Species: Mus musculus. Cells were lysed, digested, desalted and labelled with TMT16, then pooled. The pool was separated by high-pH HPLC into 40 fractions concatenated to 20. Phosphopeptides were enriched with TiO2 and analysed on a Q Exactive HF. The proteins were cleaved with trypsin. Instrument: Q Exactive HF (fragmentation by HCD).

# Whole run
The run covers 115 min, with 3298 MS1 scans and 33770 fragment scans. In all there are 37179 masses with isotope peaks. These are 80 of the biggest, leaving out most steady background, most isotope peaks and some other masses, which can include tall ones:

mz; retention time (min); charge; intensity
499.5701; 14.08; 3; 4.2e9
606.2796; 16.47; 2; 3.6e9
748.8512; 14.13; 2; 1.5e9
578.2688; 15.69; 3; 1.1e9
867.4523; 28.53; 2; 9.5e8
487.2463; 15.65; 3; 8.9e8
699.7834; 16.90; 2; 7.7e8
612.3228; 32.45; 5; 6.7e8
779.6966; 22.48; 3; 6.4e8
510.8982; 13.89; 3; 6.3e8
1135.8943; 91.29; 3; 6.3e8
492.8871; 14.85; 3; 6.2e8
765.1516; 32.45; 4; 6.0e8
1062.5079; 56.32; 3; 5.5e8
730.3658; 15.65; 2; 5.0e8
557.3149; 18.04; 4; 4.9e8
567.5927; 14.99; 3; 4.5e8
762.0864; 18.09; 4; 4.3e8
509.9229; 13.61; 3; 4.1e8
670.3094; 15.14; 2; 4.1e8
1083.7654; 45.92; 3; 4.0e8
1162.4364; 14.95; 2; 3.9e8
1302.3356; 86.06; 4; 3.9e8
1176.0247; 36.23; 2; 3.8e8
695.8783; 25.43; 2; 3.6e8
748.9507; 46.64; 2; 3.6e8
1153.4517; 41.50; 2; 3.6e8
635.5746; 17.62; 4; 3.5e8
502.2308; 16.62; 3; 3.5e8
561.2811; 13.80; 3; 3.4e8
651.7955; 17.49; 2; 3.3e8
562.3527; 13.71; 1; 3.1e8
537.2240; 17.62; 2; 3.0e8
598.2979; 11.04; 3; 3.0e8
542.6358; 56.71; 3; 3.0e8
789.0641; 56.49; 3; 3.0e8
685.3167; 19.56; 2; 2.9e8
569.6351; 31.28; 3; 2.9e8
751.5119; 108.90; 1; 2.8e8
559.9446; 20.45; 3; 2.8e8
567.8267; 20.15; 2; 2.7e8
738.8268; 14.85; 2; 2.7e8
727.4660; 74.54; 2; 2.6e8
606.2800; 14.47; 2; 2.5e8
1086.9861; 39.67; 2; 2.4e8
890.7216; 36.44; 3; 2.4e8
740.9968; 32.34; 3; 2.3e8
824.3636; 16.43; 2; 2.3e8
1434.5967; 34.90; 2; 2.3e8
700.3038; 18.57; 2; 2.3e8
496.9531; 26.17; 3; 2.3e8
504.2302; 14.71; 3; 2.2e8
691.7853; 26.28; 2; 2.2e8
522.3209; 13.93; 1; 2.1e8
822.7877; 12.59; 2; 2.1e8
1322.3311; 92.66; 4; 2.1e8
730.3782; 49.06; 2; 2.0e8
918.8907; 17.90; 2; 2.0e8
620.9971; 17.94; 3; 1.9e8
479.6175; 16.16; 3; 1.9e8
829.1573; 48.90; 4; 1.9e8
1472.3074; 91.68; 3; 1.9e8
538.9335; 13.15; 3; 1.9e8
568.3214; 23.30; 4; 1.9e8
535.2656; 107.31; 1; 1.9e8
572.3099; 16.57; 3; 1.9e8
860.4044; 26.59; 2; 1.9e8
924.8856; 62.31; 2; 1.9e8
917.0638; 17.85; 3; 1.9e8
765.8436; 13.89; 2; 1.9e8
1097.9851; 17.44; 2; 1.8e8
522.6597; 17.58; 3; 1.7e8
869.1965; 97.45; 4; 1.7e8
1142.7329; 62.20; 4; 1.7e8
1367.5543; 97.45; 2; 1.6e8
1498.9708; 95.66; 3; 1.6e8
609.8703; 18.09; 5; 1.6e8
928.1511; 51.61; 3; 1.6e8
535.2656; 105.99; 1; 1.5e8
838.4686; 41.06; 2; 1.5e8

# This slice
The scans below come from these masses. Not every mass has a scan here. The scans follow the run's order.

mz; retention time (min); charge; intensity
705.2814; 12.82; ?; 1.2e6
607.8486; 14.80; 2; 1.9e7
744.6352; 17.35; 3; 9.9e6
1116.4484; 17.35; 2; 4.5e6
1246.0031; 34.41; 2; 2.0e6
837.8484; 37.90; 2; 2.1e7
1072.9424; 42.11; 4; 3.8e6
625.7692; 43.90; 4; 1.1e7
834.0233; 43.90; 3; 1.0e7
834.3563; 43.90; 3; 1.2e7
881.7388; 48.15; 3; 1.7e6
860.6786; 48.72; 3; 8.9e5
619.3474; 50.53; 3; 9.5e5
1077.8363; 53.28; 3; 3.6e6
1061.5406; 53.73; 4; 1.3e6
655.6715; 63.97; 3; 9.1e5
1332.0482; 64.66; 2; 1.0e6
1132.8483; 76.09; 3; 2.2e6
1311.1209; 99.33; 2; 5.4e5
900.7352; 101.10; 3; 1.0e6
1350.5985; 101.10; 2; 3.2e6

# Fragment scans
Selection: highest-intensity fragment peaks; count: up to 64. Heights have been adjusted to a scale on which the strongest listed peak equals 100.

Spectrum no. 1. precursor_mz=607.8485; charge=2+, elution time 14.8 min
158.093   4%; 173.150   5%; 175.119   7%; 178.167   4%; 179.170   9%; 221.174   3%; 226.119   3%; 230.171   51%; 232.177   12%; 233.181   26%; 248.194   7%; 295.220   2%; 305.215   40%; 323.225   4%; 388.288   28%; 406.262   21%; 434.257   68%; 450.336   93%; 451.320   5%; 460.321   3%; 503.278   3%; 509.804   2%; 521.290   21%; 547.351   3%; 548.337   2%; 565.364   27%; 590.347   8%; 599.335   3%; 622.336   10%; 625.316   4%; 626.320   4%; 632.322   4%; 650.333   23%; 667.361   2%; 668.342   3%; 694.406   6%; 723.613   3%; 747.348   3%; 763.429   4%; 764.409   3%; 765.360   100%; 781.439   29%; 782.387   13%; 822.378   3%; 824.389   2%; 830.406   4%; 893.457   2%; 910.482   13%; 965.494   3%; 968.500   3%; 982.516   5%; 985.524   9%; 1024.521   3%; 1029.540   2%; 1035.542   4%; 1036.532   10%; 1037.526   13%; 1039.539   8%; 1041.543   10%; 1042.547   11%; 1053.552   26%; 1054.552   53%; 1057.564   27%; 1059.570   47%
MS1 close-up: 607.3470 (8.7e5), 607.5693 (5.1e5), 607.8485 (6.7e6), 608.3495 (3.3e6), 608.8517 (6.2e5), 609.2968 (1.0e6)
Candidate peptides: none found

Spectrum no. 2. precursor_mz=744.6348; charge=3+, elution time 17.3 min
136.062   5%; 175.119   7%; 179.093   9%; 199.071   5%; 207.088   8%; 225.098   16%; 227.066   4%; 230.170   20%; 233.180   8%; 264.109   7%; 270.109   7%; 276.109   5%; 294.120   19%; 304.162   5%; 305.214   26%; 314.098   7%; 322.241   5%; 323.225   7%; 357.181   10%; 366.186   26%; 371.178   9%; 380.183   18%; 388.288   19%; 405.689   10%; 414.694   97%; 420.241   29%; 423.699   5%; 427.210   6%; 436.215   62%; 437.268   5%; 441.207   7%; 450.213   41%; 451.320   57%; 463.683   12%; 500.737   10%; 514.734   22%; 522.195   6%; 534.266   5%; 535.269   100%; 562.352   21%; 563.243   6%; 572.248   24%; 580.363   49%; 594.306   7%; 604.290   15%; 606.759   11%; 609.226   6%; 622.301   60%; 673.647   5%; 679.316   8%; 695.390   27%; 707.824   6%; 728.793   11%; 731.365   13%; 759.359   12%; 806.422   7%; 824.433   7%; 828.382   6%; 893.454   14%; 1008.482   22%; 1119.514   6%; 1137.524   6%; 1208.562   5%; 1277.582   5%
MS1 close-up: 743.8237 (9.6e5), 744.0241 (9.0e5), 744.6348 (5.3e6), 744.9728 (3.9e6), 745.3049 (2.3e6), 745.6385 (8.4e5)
Candidate peptides:
#1 (+304.21)-DDSHS(+79.97)AEDS(+79.97)EDEK(+304.21) (99%)
Peak annotations: b2 (535.27), b5-H3PO4 2+ (414.69), b3 (622.30), y1 (451.32), y2 (580.36), b6-H3PO4 2+ (450.21), b1 (420.24), y3 (695.39), whole tag (305.21), b8-H3PO4 2+ (572.25), b7-H3PO4 2+ (514.73), y6-H3PO4 (1008.48), y2-H2O (562.35), b4 2+ (380.18), int SH (225.10), b3-H2O (604.29), y5-H3PO4 (893.45), a4 (731.37), b4 (759.36), b5 2+ (463.68), b4-H2O 2+ (371.18), int SH-H2O (207.09), y4 (824.43), a3 (594.31), y4-H2O (806.42), b5-H3PO4 (828.38), y7-H3PO4 (1137.52), y8-H3PO4 (1208.56)

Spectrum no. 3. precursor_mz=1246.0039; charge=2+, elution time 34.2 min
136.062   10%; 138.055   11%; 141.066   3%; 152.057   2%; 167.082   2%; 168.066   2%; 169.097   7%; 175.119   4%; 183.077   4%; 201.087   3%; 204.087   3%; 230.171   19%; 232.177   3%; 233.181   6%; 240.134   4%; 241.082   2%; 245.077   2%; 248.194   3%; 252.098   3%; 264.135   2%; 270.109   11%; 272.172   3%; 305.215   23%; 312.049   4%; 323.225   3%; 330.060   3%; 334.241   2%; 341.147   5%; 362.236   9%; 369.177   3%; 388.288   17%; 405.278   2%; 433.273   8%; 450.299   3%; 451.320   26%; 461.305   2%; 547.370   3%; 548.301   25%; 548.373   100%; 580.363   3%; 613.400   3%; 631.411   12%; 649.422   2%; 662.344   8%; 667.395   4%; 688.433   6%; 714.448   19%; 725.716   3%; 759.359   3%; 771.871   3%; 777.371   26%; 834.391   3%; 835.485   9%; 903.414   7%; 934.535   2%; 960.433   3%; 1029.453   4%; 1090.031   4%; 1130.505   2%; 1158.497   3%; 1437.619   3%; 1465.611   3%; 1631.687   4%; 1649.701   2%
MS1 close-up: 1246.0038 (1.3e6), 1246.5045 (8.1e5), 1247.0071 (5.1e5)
Candidate peptides:
#1 (+304.21)-GADNDGS(+79.97)GSESGY(+79.97)TT(+79.97)PK(+304.21) (10%)
#2 (+304.21)-GADNDGS(+79.97)GSESGY(+79.97)T(+79.97)TPK(+304.21) (10%)
#3 (+304.21)-GADNDGS(+79.97)GSESGYT(+79.97)T(+79.97)PK(+304.21) (10%)
#4 (+304.21)-GADNDGS(+79.97)GS(+79.97)ES(+79.97)GYTTPK(+304.21) (10%)
Same sequence; the site is what is uncertain.
Peak annotations for the leading candidate: y2 (548.37), b5 (777.37), y1 (451.32), b3 (548.30), whole tag (305.22), y3-H3PO4 (631.41), b1 (362.24), b2 (433.27), b4 (662.34), b7-H3PO4 (903.41), b6 (834.39), b5-H2O (759.36), b8-H3PO4 (960.43), a2 (405.28), a1 (334.24)

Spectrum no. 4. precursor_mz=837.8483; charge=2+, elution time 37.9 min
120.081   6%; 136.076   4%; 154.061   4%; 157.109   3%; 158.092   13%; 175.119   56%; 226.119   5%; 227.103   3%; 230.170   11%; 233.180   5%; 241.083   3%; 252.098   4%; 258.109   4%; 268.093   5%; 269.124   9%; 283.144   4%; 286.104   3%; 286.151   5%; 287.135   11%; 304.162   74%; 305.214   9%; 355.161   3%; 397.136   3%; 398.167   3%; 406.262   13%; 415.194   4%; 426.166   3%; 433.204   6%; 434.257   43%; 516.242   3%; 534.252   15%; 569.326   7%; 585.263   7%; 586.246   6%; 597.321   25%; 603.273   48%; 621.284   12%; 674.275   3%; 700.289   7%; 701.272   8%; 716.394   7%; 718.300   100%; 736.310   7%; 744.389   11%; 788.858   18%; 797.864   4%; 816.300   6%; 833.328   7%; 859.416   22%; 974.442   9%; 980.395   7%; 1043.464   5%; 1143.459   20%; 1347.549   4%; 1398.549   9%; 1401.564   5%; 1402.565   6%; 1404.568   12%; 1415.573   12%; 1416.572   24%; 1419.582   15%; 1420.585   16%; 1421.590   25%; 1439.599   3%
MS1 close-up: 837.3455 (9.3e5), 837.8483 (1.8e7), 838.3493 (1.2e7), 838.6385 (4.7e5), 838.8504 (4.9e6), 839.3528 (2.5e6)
Candidate peptides:
#1 (+304.21)-EYFDDS(+79.97)TEER (98%)
Peak annotations: y6-H3PO4 (718.30), y2 (304.16), y1 (175.12), y5-H3PO4 (603.27), b1 (434.26), b2 (597.32), b4 (859.42), y9-H3PO4 (1143.46), p-H3PO4 2+ (788.86), y4 (534.25), y1-NH3 (158.09), a1 (406.26), b3 (744.39), y2-NH3 (287.14), b5 (974.44), whole tag (305.21), a2 (569.33), y7-H3PO4 (833.33), a3 (716.39), y8-H3PO4 (980.40), y3 (433.20), F immonium (120.08), y2-H2O (286.15), b6-H3PO4 (1043.46), Y immonium (136.08), y3-H2O (415.19), y1-H2O (157.11), y4-H2O (516.24), int YFD (426.17)

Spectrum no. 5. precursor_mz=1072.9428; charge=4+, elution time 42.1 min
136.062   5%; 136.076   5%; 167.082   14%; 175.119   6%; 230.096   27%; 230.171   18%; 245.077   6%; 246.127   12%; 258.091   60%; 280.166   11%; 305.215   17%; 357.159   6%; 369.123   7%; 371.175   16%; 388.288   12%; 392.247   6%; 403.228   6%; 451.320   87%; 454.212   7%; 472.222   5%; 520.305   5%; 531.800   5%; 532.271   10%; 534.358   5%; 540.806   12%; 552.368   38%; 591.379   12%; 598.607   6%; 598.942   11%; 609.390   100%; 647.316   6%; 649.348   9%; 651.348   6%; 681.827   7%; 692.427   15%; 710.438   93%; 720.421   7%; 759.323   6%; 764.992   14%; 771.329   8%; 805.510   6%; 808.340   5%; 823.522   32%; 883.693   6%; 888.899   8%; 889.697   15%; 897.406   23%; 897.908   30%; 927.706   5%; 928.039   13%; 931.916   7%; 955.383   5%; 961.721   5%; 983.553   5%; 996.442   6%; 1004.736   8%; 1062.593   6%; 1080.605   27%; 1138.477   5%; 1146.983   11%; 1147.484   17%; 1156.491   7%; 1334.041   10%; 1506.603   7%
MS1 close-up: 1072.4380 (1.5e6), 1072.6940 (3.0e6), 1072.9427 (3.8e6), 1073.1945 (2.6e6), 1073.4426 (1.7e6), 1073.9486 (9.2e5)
Candidate peptides:
#1 (+304.21)-SQEREETES(+79.97)RC(+57.02)DS(+79.97)EGEDEEDDTEPC(+57.02)LTGTK(+304.21) selected as M+2 (50%)
#2 (+304.21)-SQEREETES(+79.97)RC(+57.02)DSEGEDEEDDT(+79.97)EPC(+57.02)LTGTK(+304.21) selected as M+2 (40%)
Same sequence; the site is what is uncertain.
Peak annotations for the leading candidate: y3 (609.39), y4 (710.44), y1 (451.32), int PC(+57.02) (258.09), y2 (552.37), y5 (823.52), b12-H3PO4 2+ iso1 (897.91), int PC(+57.02)-CO (230.10), y7 (1080.61), b12-H3PO4 2+ (897.41), whole tag (305.22), int PC(+57.02)L (371.18), y4-H2O (692.43), y7 2+ (540.81), y3-H2O (591.38), b6 2+ (532.27), b3 (649.35), b9-H3PO4 2+ (681.83), b4 2+ (403.23), b8 2+ (647.32), int ED (245.08), y5-H2O (805.51), b1 (392.25), y7-H2O (1062.59), y6 (983.55), y7-H2O 2+ (531.80), b2 (520.31), int PC(+57.02)LT (472.22), y2-H2O (534.36)

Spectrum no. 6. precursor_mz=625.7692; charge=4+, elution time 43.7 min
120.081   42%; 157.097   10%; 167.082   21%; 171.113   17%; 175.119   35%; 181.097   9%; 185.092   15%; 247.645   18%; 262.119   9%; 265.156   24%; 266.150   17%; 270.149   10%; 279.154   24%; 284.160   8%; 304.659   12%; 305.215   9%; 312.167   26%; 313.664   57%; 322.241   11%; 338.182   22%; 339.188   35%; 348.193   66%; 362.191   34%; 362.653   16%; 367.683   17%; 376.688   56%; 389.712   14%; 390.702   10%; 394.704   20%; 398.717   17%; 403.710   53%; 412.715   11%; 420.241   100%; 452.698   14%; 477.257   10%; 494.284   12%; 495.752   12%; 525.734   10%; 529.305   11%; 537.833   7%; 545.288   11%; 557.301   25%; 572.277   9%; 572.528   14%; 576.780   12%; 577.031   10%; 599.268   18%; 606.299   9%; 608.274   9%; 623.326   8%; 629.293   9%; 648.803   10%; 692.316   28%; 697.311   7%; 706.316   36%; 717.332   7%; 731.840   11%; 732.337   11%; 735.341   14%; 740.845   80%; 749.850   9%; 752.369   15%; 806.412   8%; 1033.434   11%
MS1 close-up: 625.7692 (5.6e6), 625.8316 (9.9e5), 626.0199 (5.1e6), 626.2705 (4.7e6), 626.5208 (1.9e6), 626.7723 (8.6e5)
Candidate peptides:
#1 (+304.21)-DHS(+79.97)PTPSVFNS(+79.97)DEERYR (98%)
Peak annotations: b1 (420.24), y12-H3PO4 2+ (740.85), b3-H3PO4 2+ (313.66), y5 2+ (376.69), F immonium (120.08), y1 (175.12), b4-H3PO4 2+ (362.19), y11-H3PO4 2+ (692.32), y4 2+ (312.17), b2 (557.30), b2 2+ (279.15), y2 (338.18), int PS-H2O (167.08), y9-H3PO4 2+ (599.27), y3 2+ (247.65), y5-H2O 2+ (367.68), int PSV-H2O (266.15), b3 2+ (362.65), y5 (752.37), int PS (185.09), b5-H2O 2+ (452.70), y5-NH3 (735.34), y3 (494.28), b5-H3PO4 2+ (412.72), a2 (529.31), b2-H2O 2+ (270.15), y10-H3PO4 2+ (648.80), y3-NH3 (477.26), y8-H3PO4 2+ (525.73), int PS-CO (157.10), whole tag (305.22), int FN (262.12), y4-NH3 (606.30), int PSV (284.16), y4 (623.33)

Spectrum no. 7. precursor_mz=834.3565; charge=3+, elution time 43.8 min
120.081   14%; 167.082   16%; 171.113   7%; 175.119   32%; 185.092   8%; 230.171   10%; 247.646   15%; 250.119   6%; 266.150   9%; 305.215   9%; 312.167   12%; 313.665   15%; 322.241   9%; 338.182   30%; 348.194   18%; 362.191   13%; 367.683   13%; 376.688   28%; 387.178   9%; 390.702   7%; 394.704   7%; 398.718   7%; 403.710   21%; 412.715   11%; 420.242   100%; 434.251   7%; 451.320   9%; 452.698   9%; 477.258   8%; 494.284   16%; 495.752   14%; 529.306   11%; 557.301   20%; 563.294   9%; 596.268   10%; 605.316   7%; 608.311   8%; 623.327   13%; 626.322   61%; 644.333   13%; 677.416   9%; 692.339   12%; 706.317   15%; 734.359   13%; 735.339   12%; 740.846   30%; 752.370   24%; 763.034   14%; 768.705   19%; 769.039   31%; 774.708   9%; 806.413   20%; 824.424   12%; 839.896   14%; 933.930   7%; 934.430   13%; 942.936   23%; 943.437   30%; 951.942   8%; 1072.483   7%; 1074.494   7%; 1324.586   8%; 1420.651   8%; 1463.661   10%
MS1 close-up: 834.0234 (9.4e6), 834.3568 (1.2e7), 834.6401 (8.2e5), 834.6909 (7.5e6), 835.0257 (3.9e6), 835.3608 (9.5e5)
Candidate peptides:
#1 (+304.21)-DHS(+79.97)PTPS(+79.97)VFNSDEERYR selected as M+1 (50%)
#2 (+304.21)-DHS(+79.97)PTPSVFNS(+79.97)DEERYR selected as M+1 (30%)
#3 (+304.21)-DHSPT(+79.97)PS(+79.97)VFNSDEERYR selected as M+1 (10%)
#4 (+304.21)-DHSPT(+79.97)PSVFNS(+79.97)DEERYR selected as M+1 (5%)
Same sequence; the site is what is uncertain.
Peak annotations for the leading candidate: b1 (420.24), b3-H3PO4 (626.32), y1 (175.12), y12-H3PO4 2+ (740.85), y2 (338.18), y5 2+ (376.69), y5 (752.37), b2 (557.30), y3 (494.28), b3-H3PO4 2+ (313.67), y3 2+ (247.65), F immonium (120.08), y14-H3PO4 2+ (839.90), y5-H2O (734.36), y4 (623.33), b4-H3PO4 2+ (362.19), y5-H2O 2+ (367.68), y4 2+ (312.17), y5-NH3 (735.34), b5-H3PO4 (824.42), b5-H3PO4 2+ (412.72), a2 (529.31), whole tag (305.22), b5-H2O 2+ (452.70), y3-NH3 (477.26), y4-H2O (605.32)

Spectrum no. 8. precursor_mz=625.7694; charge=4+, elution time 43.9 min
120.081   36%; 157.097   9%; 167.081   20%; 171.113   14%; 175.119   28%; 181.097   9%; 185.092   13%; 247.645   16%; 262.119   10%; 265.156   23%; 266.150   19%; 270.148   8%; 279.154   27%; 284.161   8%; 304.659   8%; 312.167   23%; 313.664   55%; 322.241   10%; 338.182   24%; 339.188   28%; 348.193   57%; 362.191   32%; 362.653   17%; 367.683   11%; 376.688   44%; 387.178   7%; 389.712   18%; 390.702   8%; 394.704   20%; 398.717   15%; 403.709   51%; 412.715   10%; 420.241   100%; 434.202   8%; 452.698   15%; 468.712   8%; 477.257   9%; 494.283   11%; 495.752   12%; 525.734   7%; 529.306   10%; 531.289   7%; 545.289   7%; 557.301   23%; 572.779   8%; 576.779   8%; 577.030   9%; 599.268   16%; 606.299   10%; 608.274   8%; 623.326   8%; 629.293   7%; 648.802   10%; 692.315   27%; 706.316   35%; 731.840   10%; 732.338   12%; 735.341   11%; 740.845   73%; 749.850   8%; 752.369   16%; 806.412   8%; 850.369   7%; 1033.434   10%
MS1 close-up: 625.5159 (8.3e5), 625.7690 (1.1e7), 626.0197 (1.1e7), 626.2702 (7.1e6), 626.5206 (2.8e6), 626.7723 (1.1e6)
Same precursor as scan 6 and at about the same time. Recurring here: that scan's y1, y2, y3, y3 2+, y4, y4 2+, y5 and y5 2+.
Candidate peptides:
#1 (+304.21)-DHS(+79.97)PTPSVFNS(+79.97)DEERYR (99%)
Peak annotations: b1 (420.24), y12-H3PO4 2+ (740.85), b3-H3PO4 2+ (313.66), y5 2+ (376.69), F immonium (120.08), b4-H3PO4 2+ (362.19), y1 (175.12), y11-H3PO4 2+ (692.32), b2 2+ (279.15), y2 (338.18), y4 2+ (312.17), b2 (557.30), int PS-H2O (167.08), int PSV-H2O (266.15), b3 2+ (362.65), y9-H3PO4 2+ (599.27), y5 (752.37), y3 2+ (247.65), b5-H2O 2+ (452.70), int PS (185.09), y5-H2O 2+ (367.68), y5-NH3 (735.34), y3 (494.28), int FN (262.12), a2 (529.31), b5-H3PO4 2+ (412.72), y10-H3PO4 2+ (648.80), y4-NH3 (606.30), int PS-CO (157.10), y3-NH3 (477.26), b2-H2O 2+ (270.15), y6 2+ (434.20), y7-H3PO4 2+ (468.71), y4 (623.33), int PSV (284.16), y6-NH3 (850.37), y8-H3PO4 2+ (525.73)

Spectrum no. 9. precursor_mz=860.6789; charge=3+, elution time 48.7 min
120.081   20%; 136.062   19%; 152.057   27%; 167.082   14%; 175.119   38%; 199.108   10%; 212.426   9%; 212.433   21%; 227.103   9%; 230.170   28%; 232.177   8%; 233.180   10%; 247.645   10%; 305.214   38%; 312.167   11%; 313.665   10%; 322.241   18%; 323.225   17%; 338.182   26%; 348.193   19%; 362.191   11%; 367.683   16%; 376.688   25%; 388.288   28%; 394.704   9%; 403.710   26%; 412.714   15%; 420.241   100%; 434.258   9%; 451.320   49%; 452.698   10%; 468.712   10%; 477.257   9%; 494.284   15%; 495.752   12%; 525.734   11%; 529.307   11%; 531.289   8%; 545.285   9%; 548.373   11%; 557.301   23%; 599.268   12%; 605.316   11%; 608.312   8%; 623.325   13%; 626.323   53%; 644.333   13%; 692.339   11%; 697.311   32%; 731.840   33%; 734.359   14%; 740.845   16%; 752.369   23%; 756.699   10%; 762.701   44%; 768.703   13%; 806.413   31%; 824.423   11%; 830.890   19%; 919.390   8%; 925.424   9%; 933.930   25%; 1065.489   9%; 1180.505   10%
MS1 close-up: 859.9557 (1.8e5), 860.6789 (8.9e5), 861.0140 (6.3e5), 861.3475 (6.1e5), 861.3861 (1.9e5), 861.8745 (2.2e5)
Against scan 8, the neutral mass is about 79.97 Da heavier. Recurring here: that scan's y1, y2, y3, y3 2+, y4, y4 2+, y5 and y5 2+.
Candidate peptides:
#1 (+304.21)-DHS(+79.97)PT(+79.97)PSVFNS(+79.97)DEERYR (75%)
#2 (+304.21)-DHS(+79.97)PTPS(+79.97)VFNS(+79.97)DEERYR (15%)
#3 (+304.21)-DHSPT(+79.97)PS(+79.97)VFNS(+79.97)DEERYR (10%)
Same sequence; the site is what is uncertain.
Peak annotations for the leading candidate: b1 (420.24), b3-H3PO4 (626.32), y1 (175.12), whole tag (305.21), y2 (338.18), y5 2+ (376.69), y5 (752.37), b2 (557.30), F immonium (120.08), y12-H3PO4 2+ (740.85), y5-H2O 2+ (367.68), y3 (494.28), y5-H2O (734.36), y4 (623.33), y9-H3PO4 2+ (599.27), a2 (529.31), b4-H3PO4 2+ (362.19), y4-H2O (605.32), y4 2+ (312.17), y8-H3PO4 2+ (525.73), y3 2+ (247.65), y7-H3PO4 2+ (468.71), b3-H3PO4 2+ (313.67), b5-H3PO4 2+ (452.70), y3-NH3 (477.26)

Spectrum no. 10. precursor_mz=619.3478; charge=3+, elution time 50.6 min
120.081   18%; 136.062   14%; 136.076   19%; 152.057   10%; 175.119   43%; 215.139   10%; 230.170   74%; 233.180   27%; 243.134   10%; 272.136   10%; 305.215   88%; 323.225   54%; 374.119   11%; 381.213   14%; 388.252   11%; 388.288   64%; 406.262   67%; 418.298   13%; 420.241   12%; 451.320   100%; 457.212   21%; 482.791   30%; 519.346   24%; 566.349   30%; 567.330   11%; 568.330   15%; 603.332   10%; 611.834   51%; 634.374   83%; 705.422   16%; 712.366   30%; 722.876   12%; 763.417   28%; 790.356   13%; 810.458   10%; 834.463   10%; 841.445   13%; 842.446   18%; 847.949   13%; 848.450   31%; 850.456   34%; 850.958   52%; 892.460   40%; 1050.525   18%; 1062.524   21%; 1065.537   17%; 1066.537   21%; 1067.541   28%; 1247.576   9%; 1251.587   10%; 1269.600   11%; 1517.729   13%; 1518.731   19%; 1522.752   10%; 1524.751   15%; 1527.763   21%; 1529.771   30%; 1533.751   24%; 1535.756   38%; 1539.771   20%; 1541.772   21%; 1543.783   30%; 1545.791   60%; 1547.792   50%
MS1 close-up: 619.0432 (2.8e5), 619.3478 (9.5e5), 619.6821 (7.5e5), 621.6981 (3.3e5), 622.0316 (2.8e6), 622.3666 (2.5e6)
Candidate peptides:
#1 (+304.21)-TIDEELERDK(+304.21) (99%)
Peak annotations: y1 (451.32), whole tag (305.22), b3 (634.37), b1 (406.26), y7 2+ (611.83), b5 (892.46), y2 (566.35), y5 2+ (482.79), b4 (763.42), b2 (519.35), y3-NH3 (705.42), int DEE (374.12), y4-NH3 (834.46)

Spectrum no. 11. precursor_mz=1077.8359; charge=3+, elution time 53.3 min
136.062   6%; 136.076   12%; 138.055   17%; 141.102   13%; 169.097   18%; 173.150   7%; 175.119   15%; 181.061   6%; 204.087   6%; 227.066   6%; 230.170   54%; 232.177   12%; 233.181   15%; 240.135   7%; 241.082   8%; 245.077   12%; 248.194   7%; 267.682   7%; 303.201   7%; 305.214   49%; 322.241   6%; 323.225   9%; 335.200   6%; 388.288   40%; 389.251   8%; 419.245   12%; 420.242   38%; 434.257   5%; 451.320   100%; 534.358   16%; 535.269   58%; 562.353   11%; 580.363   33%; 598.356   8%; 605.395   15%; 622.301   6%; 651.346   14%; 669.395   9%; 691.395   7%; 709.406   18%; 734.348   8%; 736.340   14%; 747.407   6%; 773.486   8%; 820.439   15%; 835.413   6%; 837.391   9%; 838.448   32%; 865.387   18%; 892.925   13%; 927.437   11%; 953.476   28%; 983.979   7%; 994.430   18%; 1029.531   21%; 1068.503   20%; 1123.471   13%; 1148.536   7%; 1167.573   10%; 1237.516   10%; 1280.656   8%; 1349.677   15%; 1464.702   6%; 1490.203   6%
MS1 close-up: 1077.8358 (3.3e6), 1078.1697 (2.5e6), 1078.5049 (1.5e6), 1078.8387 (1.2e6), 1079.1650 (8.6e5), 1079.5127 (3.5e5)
Candidate peptides:
#1 (+304.21)-DDSNEEENK(+304.21)DS(+79.97)LVDDEEEK(+304.21) (99%)
Peak annotations: y1 (451.32), b2 (535.27), whole tag (305.21), b1 (420.24), y2 (580.36), y4 (838.45), y5 (953.48), y6 (1068.50), b5 (865.39), y3 (709.41), b6 (994.43), y9-H3PO4 (1349.68), y4-H2O (820.44), b4 (736.34), b10 2+ (892.93), b7 (1123.47), int DE (245.08), b11-H3PO4 2+ (927.44), y2-H2O (562.35), y7 (1167.57), b8 (1237.52), a5 (837.39), y8 (1280.66), b15-H3PO4 2+ (1148.54), y3-H2O (691.40), b12-H3PO4 2+ (983.98), b3 (622.30), b9 2+ (835.41), int DE-H2O (227.07), y10-H3PO4 (1464.70)

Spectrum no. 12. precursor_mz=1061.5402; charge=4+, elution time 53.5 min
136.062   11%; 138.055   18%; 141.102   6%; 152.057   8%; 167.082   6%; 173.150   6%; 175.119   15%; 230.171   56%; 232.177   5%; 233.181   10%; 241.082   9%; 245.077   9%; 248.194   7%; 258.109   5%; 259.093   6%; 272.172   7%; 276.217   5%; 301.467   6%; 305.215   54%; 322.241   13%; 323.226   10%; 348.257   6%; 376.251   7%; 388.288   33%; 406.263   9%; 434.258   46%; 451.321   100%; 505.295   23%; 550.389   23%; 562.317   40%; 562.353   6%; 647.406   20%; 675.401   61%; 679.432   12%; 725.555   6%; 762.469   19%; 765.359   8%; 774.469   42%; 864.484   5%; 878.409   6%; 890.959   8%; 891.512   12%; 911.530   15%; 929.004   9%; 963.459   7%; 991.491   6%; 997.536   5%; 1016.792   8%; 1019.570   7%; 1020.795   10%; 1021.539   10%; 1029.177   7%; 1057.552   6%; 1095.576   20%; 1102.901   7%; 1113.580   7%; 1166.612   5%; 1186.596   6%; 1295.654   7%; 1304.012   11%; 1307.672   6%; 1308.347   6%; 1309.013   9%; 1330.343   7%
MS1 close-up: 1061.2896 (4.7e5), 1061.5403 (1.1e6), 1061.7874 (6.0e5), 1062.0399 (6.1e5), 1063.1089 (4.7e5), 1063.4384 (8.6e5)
Candidate peptides:
#1 (+304.21)-EAGIVHS(+79.97)DAEK(+304.21)EQEEEEQK(+304.21)QEM(+15.99)EVK(+304.21) selected as M+1 (98%)
Peak annotations: y1 (451.32), b4 (675.40), whole tag (305.22), b1 (434.26), b5 (774.47), b3 (562.32), y2 (550.39), b2 (505.30), b8-H3PO4 (1095.58), a4 (647.41), y4-CH4SO (762.47), b6 (911.53), y3 (679.43), y5-CH4SO (891.51), int EE-H2O (241.08), a1 (406.26), b12-H3PO4 2+ (929.00), b10-H3PO4 (1295.65), y6-CH4SO (1019.57), int EE (259.09), b14-H3PO4 2+ (1057.55), int EK(+304.21) (562.35), b16-H3PO4 2+ (1186.60), int EQ (258.11), b9-H3PO4 (1166.61), b11-H3PO4 2+ (864.48)

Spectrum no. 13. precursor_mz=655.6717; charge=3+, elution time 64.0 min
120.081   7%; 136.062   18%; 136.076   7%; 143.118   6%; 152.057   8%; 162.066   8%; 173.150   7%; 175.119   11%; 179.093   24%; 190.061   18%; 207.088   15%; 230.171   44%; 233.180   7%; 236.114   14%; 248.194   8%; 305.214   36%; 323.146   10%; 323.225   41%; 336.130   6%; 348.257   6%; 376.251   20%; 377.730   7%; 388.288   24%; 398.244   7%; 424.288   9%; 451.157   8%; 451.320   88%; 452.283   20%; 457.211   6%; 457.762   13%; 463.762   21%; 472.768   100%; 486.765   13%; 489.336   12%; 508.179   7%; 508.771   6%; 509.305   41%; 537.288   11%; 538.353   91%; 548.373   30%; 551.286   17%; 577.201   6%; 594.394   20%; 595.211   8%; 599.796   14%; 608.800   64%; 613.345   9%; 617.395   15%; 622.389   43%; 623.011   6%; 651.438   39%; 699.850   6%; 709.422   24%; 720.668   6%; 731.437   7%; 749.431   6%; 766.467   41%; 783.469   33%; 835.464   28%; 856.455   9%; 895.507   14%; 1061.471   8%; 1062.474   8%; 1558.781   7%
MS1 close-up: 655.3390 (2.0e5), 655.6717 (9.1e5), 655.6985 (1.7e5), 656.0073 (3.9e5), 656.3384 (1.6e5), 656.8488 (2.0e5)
Candidate peptides:
#1 (+304.21)-FGISGS(+79.97)HEDLSK(+304.21) (98%)
Peak annotations: y2 (538.35), y1 (451.32), b9-H3PO4 2+ (608.80), b3 (622.39), y4 (766.47), b2 (509.31), y3 (651.44), whole tag (305.21), b6-H3PO4 (835.46), b4 (709.42), a3 (594.39), b1 (452.28), b8-H3PO4 2+ (551.29), y5 (895.51), b7-H3PO4 2+ (486.77), a1 (424.29), F immonium (120.08), p-H3PO4 3+ (623.01), y4-NH3 (749.43)

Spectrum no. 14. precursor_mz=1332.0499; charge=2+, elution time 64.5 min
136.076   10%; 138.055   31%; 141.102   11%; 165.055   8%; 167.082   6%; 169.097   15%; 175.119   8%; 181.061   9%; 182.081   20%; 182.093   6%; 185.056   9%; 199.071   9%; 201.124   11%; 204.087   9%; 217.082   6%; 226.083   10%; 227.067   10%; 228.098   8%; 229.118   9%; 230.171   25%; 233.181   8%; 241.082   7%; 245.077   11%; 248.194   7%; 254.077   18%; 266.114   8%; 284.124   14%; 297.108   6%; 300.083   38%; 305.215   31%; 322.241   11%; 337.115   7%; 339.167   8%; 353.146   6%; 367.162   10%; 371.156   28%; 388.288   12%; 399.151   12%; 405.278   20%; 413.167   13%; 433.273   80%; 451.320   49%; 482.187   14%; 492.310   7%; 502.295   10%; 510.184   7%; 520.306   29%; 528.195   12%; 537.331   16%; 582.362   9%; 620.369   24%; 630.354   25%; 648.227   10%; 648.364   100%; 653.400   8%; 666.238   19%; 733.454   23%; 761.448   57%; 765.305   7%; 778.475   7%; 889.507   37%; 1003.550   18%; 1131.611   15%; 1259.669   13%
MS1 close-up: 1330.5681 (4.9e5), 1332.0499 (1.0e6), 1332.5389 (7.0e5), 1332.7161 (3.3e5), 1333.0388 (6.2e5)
Candidate peptides:
#1 (+304.21)-QSQIQNQQSS(+79.97)DLDS(+79.97)DVEDY (35%)
#2 (+304.21)-QSQIQNQQS(+79.97)SDLDS(+79.97)DVEDY (25%)
#3 (+304.21)-QSQIQNQQS(+79.97)S(+79.97)DLDSDVEDY (25%)
Same sequence; the site is what is uncertain.
Peak annotations for the leading candidate: b3 (648.36), b1 (433.27), b4 (761.45), b5 (889.51), whole tag (305.22), b2 (520.31), b3-H2O (630.35), a3 (620.37), a4 (733.45), y1 (182.08), a1 (405.28), b6 (1003.55), b7 (1131.61), b8 (1259.67), int DL-CO (201.12), int ED (245.08), int ED-H2O (227.07), Y immonium (136.08), b2-H2O (502.30), int DL (229.12), a2 (492.31), int ED-CO (217.08), y2 (297.11)

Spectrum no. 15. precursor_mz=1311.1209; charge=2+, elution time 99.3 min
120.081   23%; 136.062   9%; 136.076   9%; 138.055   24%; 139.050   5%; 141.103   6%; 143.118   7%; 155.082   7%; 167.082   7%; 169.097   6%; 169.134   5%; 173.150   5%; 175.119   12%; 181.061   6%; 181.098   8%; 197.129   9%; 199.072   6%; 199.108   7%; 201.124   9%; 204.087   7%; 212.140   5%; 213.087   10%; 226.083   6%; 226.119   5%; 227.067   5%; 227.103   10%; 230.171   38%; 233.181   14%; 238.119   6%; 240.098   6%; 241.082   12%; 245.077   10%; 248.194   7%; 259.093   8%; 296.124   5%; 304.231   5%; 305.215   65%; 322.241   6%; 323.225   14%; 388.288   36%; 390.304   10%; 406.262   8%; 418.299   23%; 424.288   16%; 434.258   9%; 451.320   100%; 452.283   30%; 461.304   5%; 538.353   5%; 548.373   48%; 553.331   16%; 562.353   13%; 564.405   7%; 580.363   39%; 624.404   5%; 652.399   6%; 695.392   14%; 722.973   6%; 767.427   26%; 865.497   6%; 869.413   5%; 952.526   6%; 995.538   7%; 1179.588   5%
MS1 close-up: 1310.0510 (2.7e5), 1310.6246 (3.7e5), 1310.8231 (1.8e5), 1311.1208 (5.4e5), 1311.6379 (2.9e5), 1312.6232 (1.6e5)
Candidate peptides:
#1 (+304.21)-FTVDLDS(+79.97)DEDFSGLDEK(+304.21) selected as M+1 (98%)
Peak annotations: y1 (451.32), whole tag (305.22), y2 (580.36), b1 (452.28), b4 (767.43), F immonium (120.08), a1 (424.29), b2 (553.33), y3 (695.39), y2-H2O (562.35), b6 (995.54), y5 (865.50), y6 (952.53), b3 (652.40), a3 (624.40), b8-H3PO4 (1179.59)

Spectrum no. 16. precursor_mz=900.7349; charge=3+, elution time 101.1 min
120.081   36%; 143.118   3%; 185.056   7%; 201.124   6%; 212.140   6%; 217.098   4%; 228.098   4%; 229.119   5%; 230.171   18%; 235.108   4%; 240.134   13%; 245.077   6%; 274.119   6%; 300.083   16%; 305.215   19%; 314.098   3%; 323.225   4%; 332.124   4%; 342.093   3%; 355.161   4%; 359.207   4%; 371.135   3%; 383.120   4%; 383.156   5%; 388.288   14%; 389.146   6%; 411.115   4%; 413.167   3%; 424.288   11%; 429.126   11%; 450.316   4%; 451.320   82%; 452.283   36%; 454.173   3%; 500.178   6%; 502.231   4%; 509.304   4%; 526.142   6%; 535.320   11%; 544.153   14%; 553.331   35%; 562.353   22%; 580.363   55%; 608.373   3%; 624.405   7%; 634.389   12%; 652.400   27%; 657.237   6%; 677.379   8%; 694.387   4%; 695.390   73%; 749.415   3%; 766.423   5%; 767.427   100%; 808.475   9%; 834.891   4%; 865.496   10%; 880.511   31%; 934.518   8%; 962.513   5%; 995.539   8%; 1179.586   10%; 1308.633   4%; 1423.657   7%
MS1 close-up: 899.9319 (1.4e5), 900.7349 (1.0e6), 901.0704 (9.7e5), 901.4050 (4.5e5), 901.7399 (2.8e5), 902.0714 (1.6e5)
Candidate peptides:
#1 (+304.21)-FTVDLDS(+79.97)DEDFS(+79.97)GLDEK(+304.21) (99%)
Peak annotations: b4 (767.43), y1 (451.32), y3 (695.39), y2 (580.36), F immonium (120.08), b1 (452.28), b2 (553.33), b5 (880.51), b3 (652.40), y2-H2O (562.35), whole tag (305.22), b3-H2O (634.39), a1 (424.29), b2-H2O (535.32), b8-H3PO4 (1179.59), y5 (865.50), y4 (808.48), y3-H2O (677.38), y6-H3PO4 (934.52), b6 (995.54), a3 (624.41), int TV (201.12), int DE (245.08), int DL (229.12), b9-H3PO4 (1308.63), b4-H2O (749.42)

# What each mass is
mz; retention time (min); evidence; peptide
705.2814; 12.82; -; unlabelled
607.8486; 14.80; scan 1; unlabelled
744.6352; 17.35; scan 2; (+304.21)-DDSHS(+79.97)AEDS(+79.97)EDEK(+304.21)
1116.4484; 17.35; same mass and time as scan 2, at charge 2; (+304.21)-DDSHS(+79.97)AEDS(+79.97)EDEK(+304.21)
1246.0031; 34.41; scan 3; (+304.21)-GADNDGS(+79.97)GSESGY(+79.97)TT(+79.97)PK(+304.21) (only a guess)
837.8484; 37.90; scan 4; (+304.21)-EYFDDS(+79.97)TEER
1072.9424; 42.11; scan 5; (+304.21)-SQEREETES(+79.97)RC(+57.02)DS(+79.97)EGEDEEDDTEPC(+57.02)LTGTK(+304.21) selected as M+2 (site uncertain)
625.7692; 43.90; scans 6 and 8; (+304.21)-DHS(+79.97)PTPSVFNS(+79.97)DEERYR
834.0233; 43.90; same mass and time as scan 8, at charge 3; (+304.21)-DHS(+79.97)PTPSVFNS(+79.97)DEERYR
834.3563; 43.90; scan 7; (+304.21)-DHS(+79.97)PTPS(+79.97)VFNSDEERYR selected as M+1 (site uncertain)
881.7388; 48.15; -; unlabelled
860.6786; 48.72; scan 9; (+304.21)-DHS(+79.97)PT(+79.97)PSVFNS(+79.97)DEERYR (site uncertain)
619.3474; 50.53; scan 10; (+304.21)-TIDEELERDK(+304.21)
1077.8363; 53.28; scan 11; (+304.21)-DDSNEEENK(+304.21)DS(+79.97)LVDDEEEK(+304.21)
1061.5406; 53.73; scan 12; (+304.21)-EAGIVHS(+79.97)DAEK(+304.21)EQEEEEQK(+304.21)QEM(+15.99)EVK(+304.21) selected as M+1
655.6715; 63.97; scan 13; (+304.21)-FGISGS(+79.97)HEDLSK(+304.21)
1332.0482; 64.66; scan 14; (+304.21)-QSQIQNQQSS(+79.97)DLDS(+79.97)DVEDY (site uncertain)
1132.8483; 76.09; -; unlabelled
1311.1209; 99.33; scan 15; (+304.21)-FTVDLDS(+79.97)DEDFSGLDEK(+304.21) selected as M+1
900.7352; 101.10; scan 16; (+304.21)-FTVDLDS(+79.97)DEDFS(+79.97)GLDEK(+304.21)
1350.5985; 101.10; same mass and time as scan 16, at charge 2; (+304.21)-FTVDLDS(+79.97)DEDFS(+79.97)GLDEK(+304.21)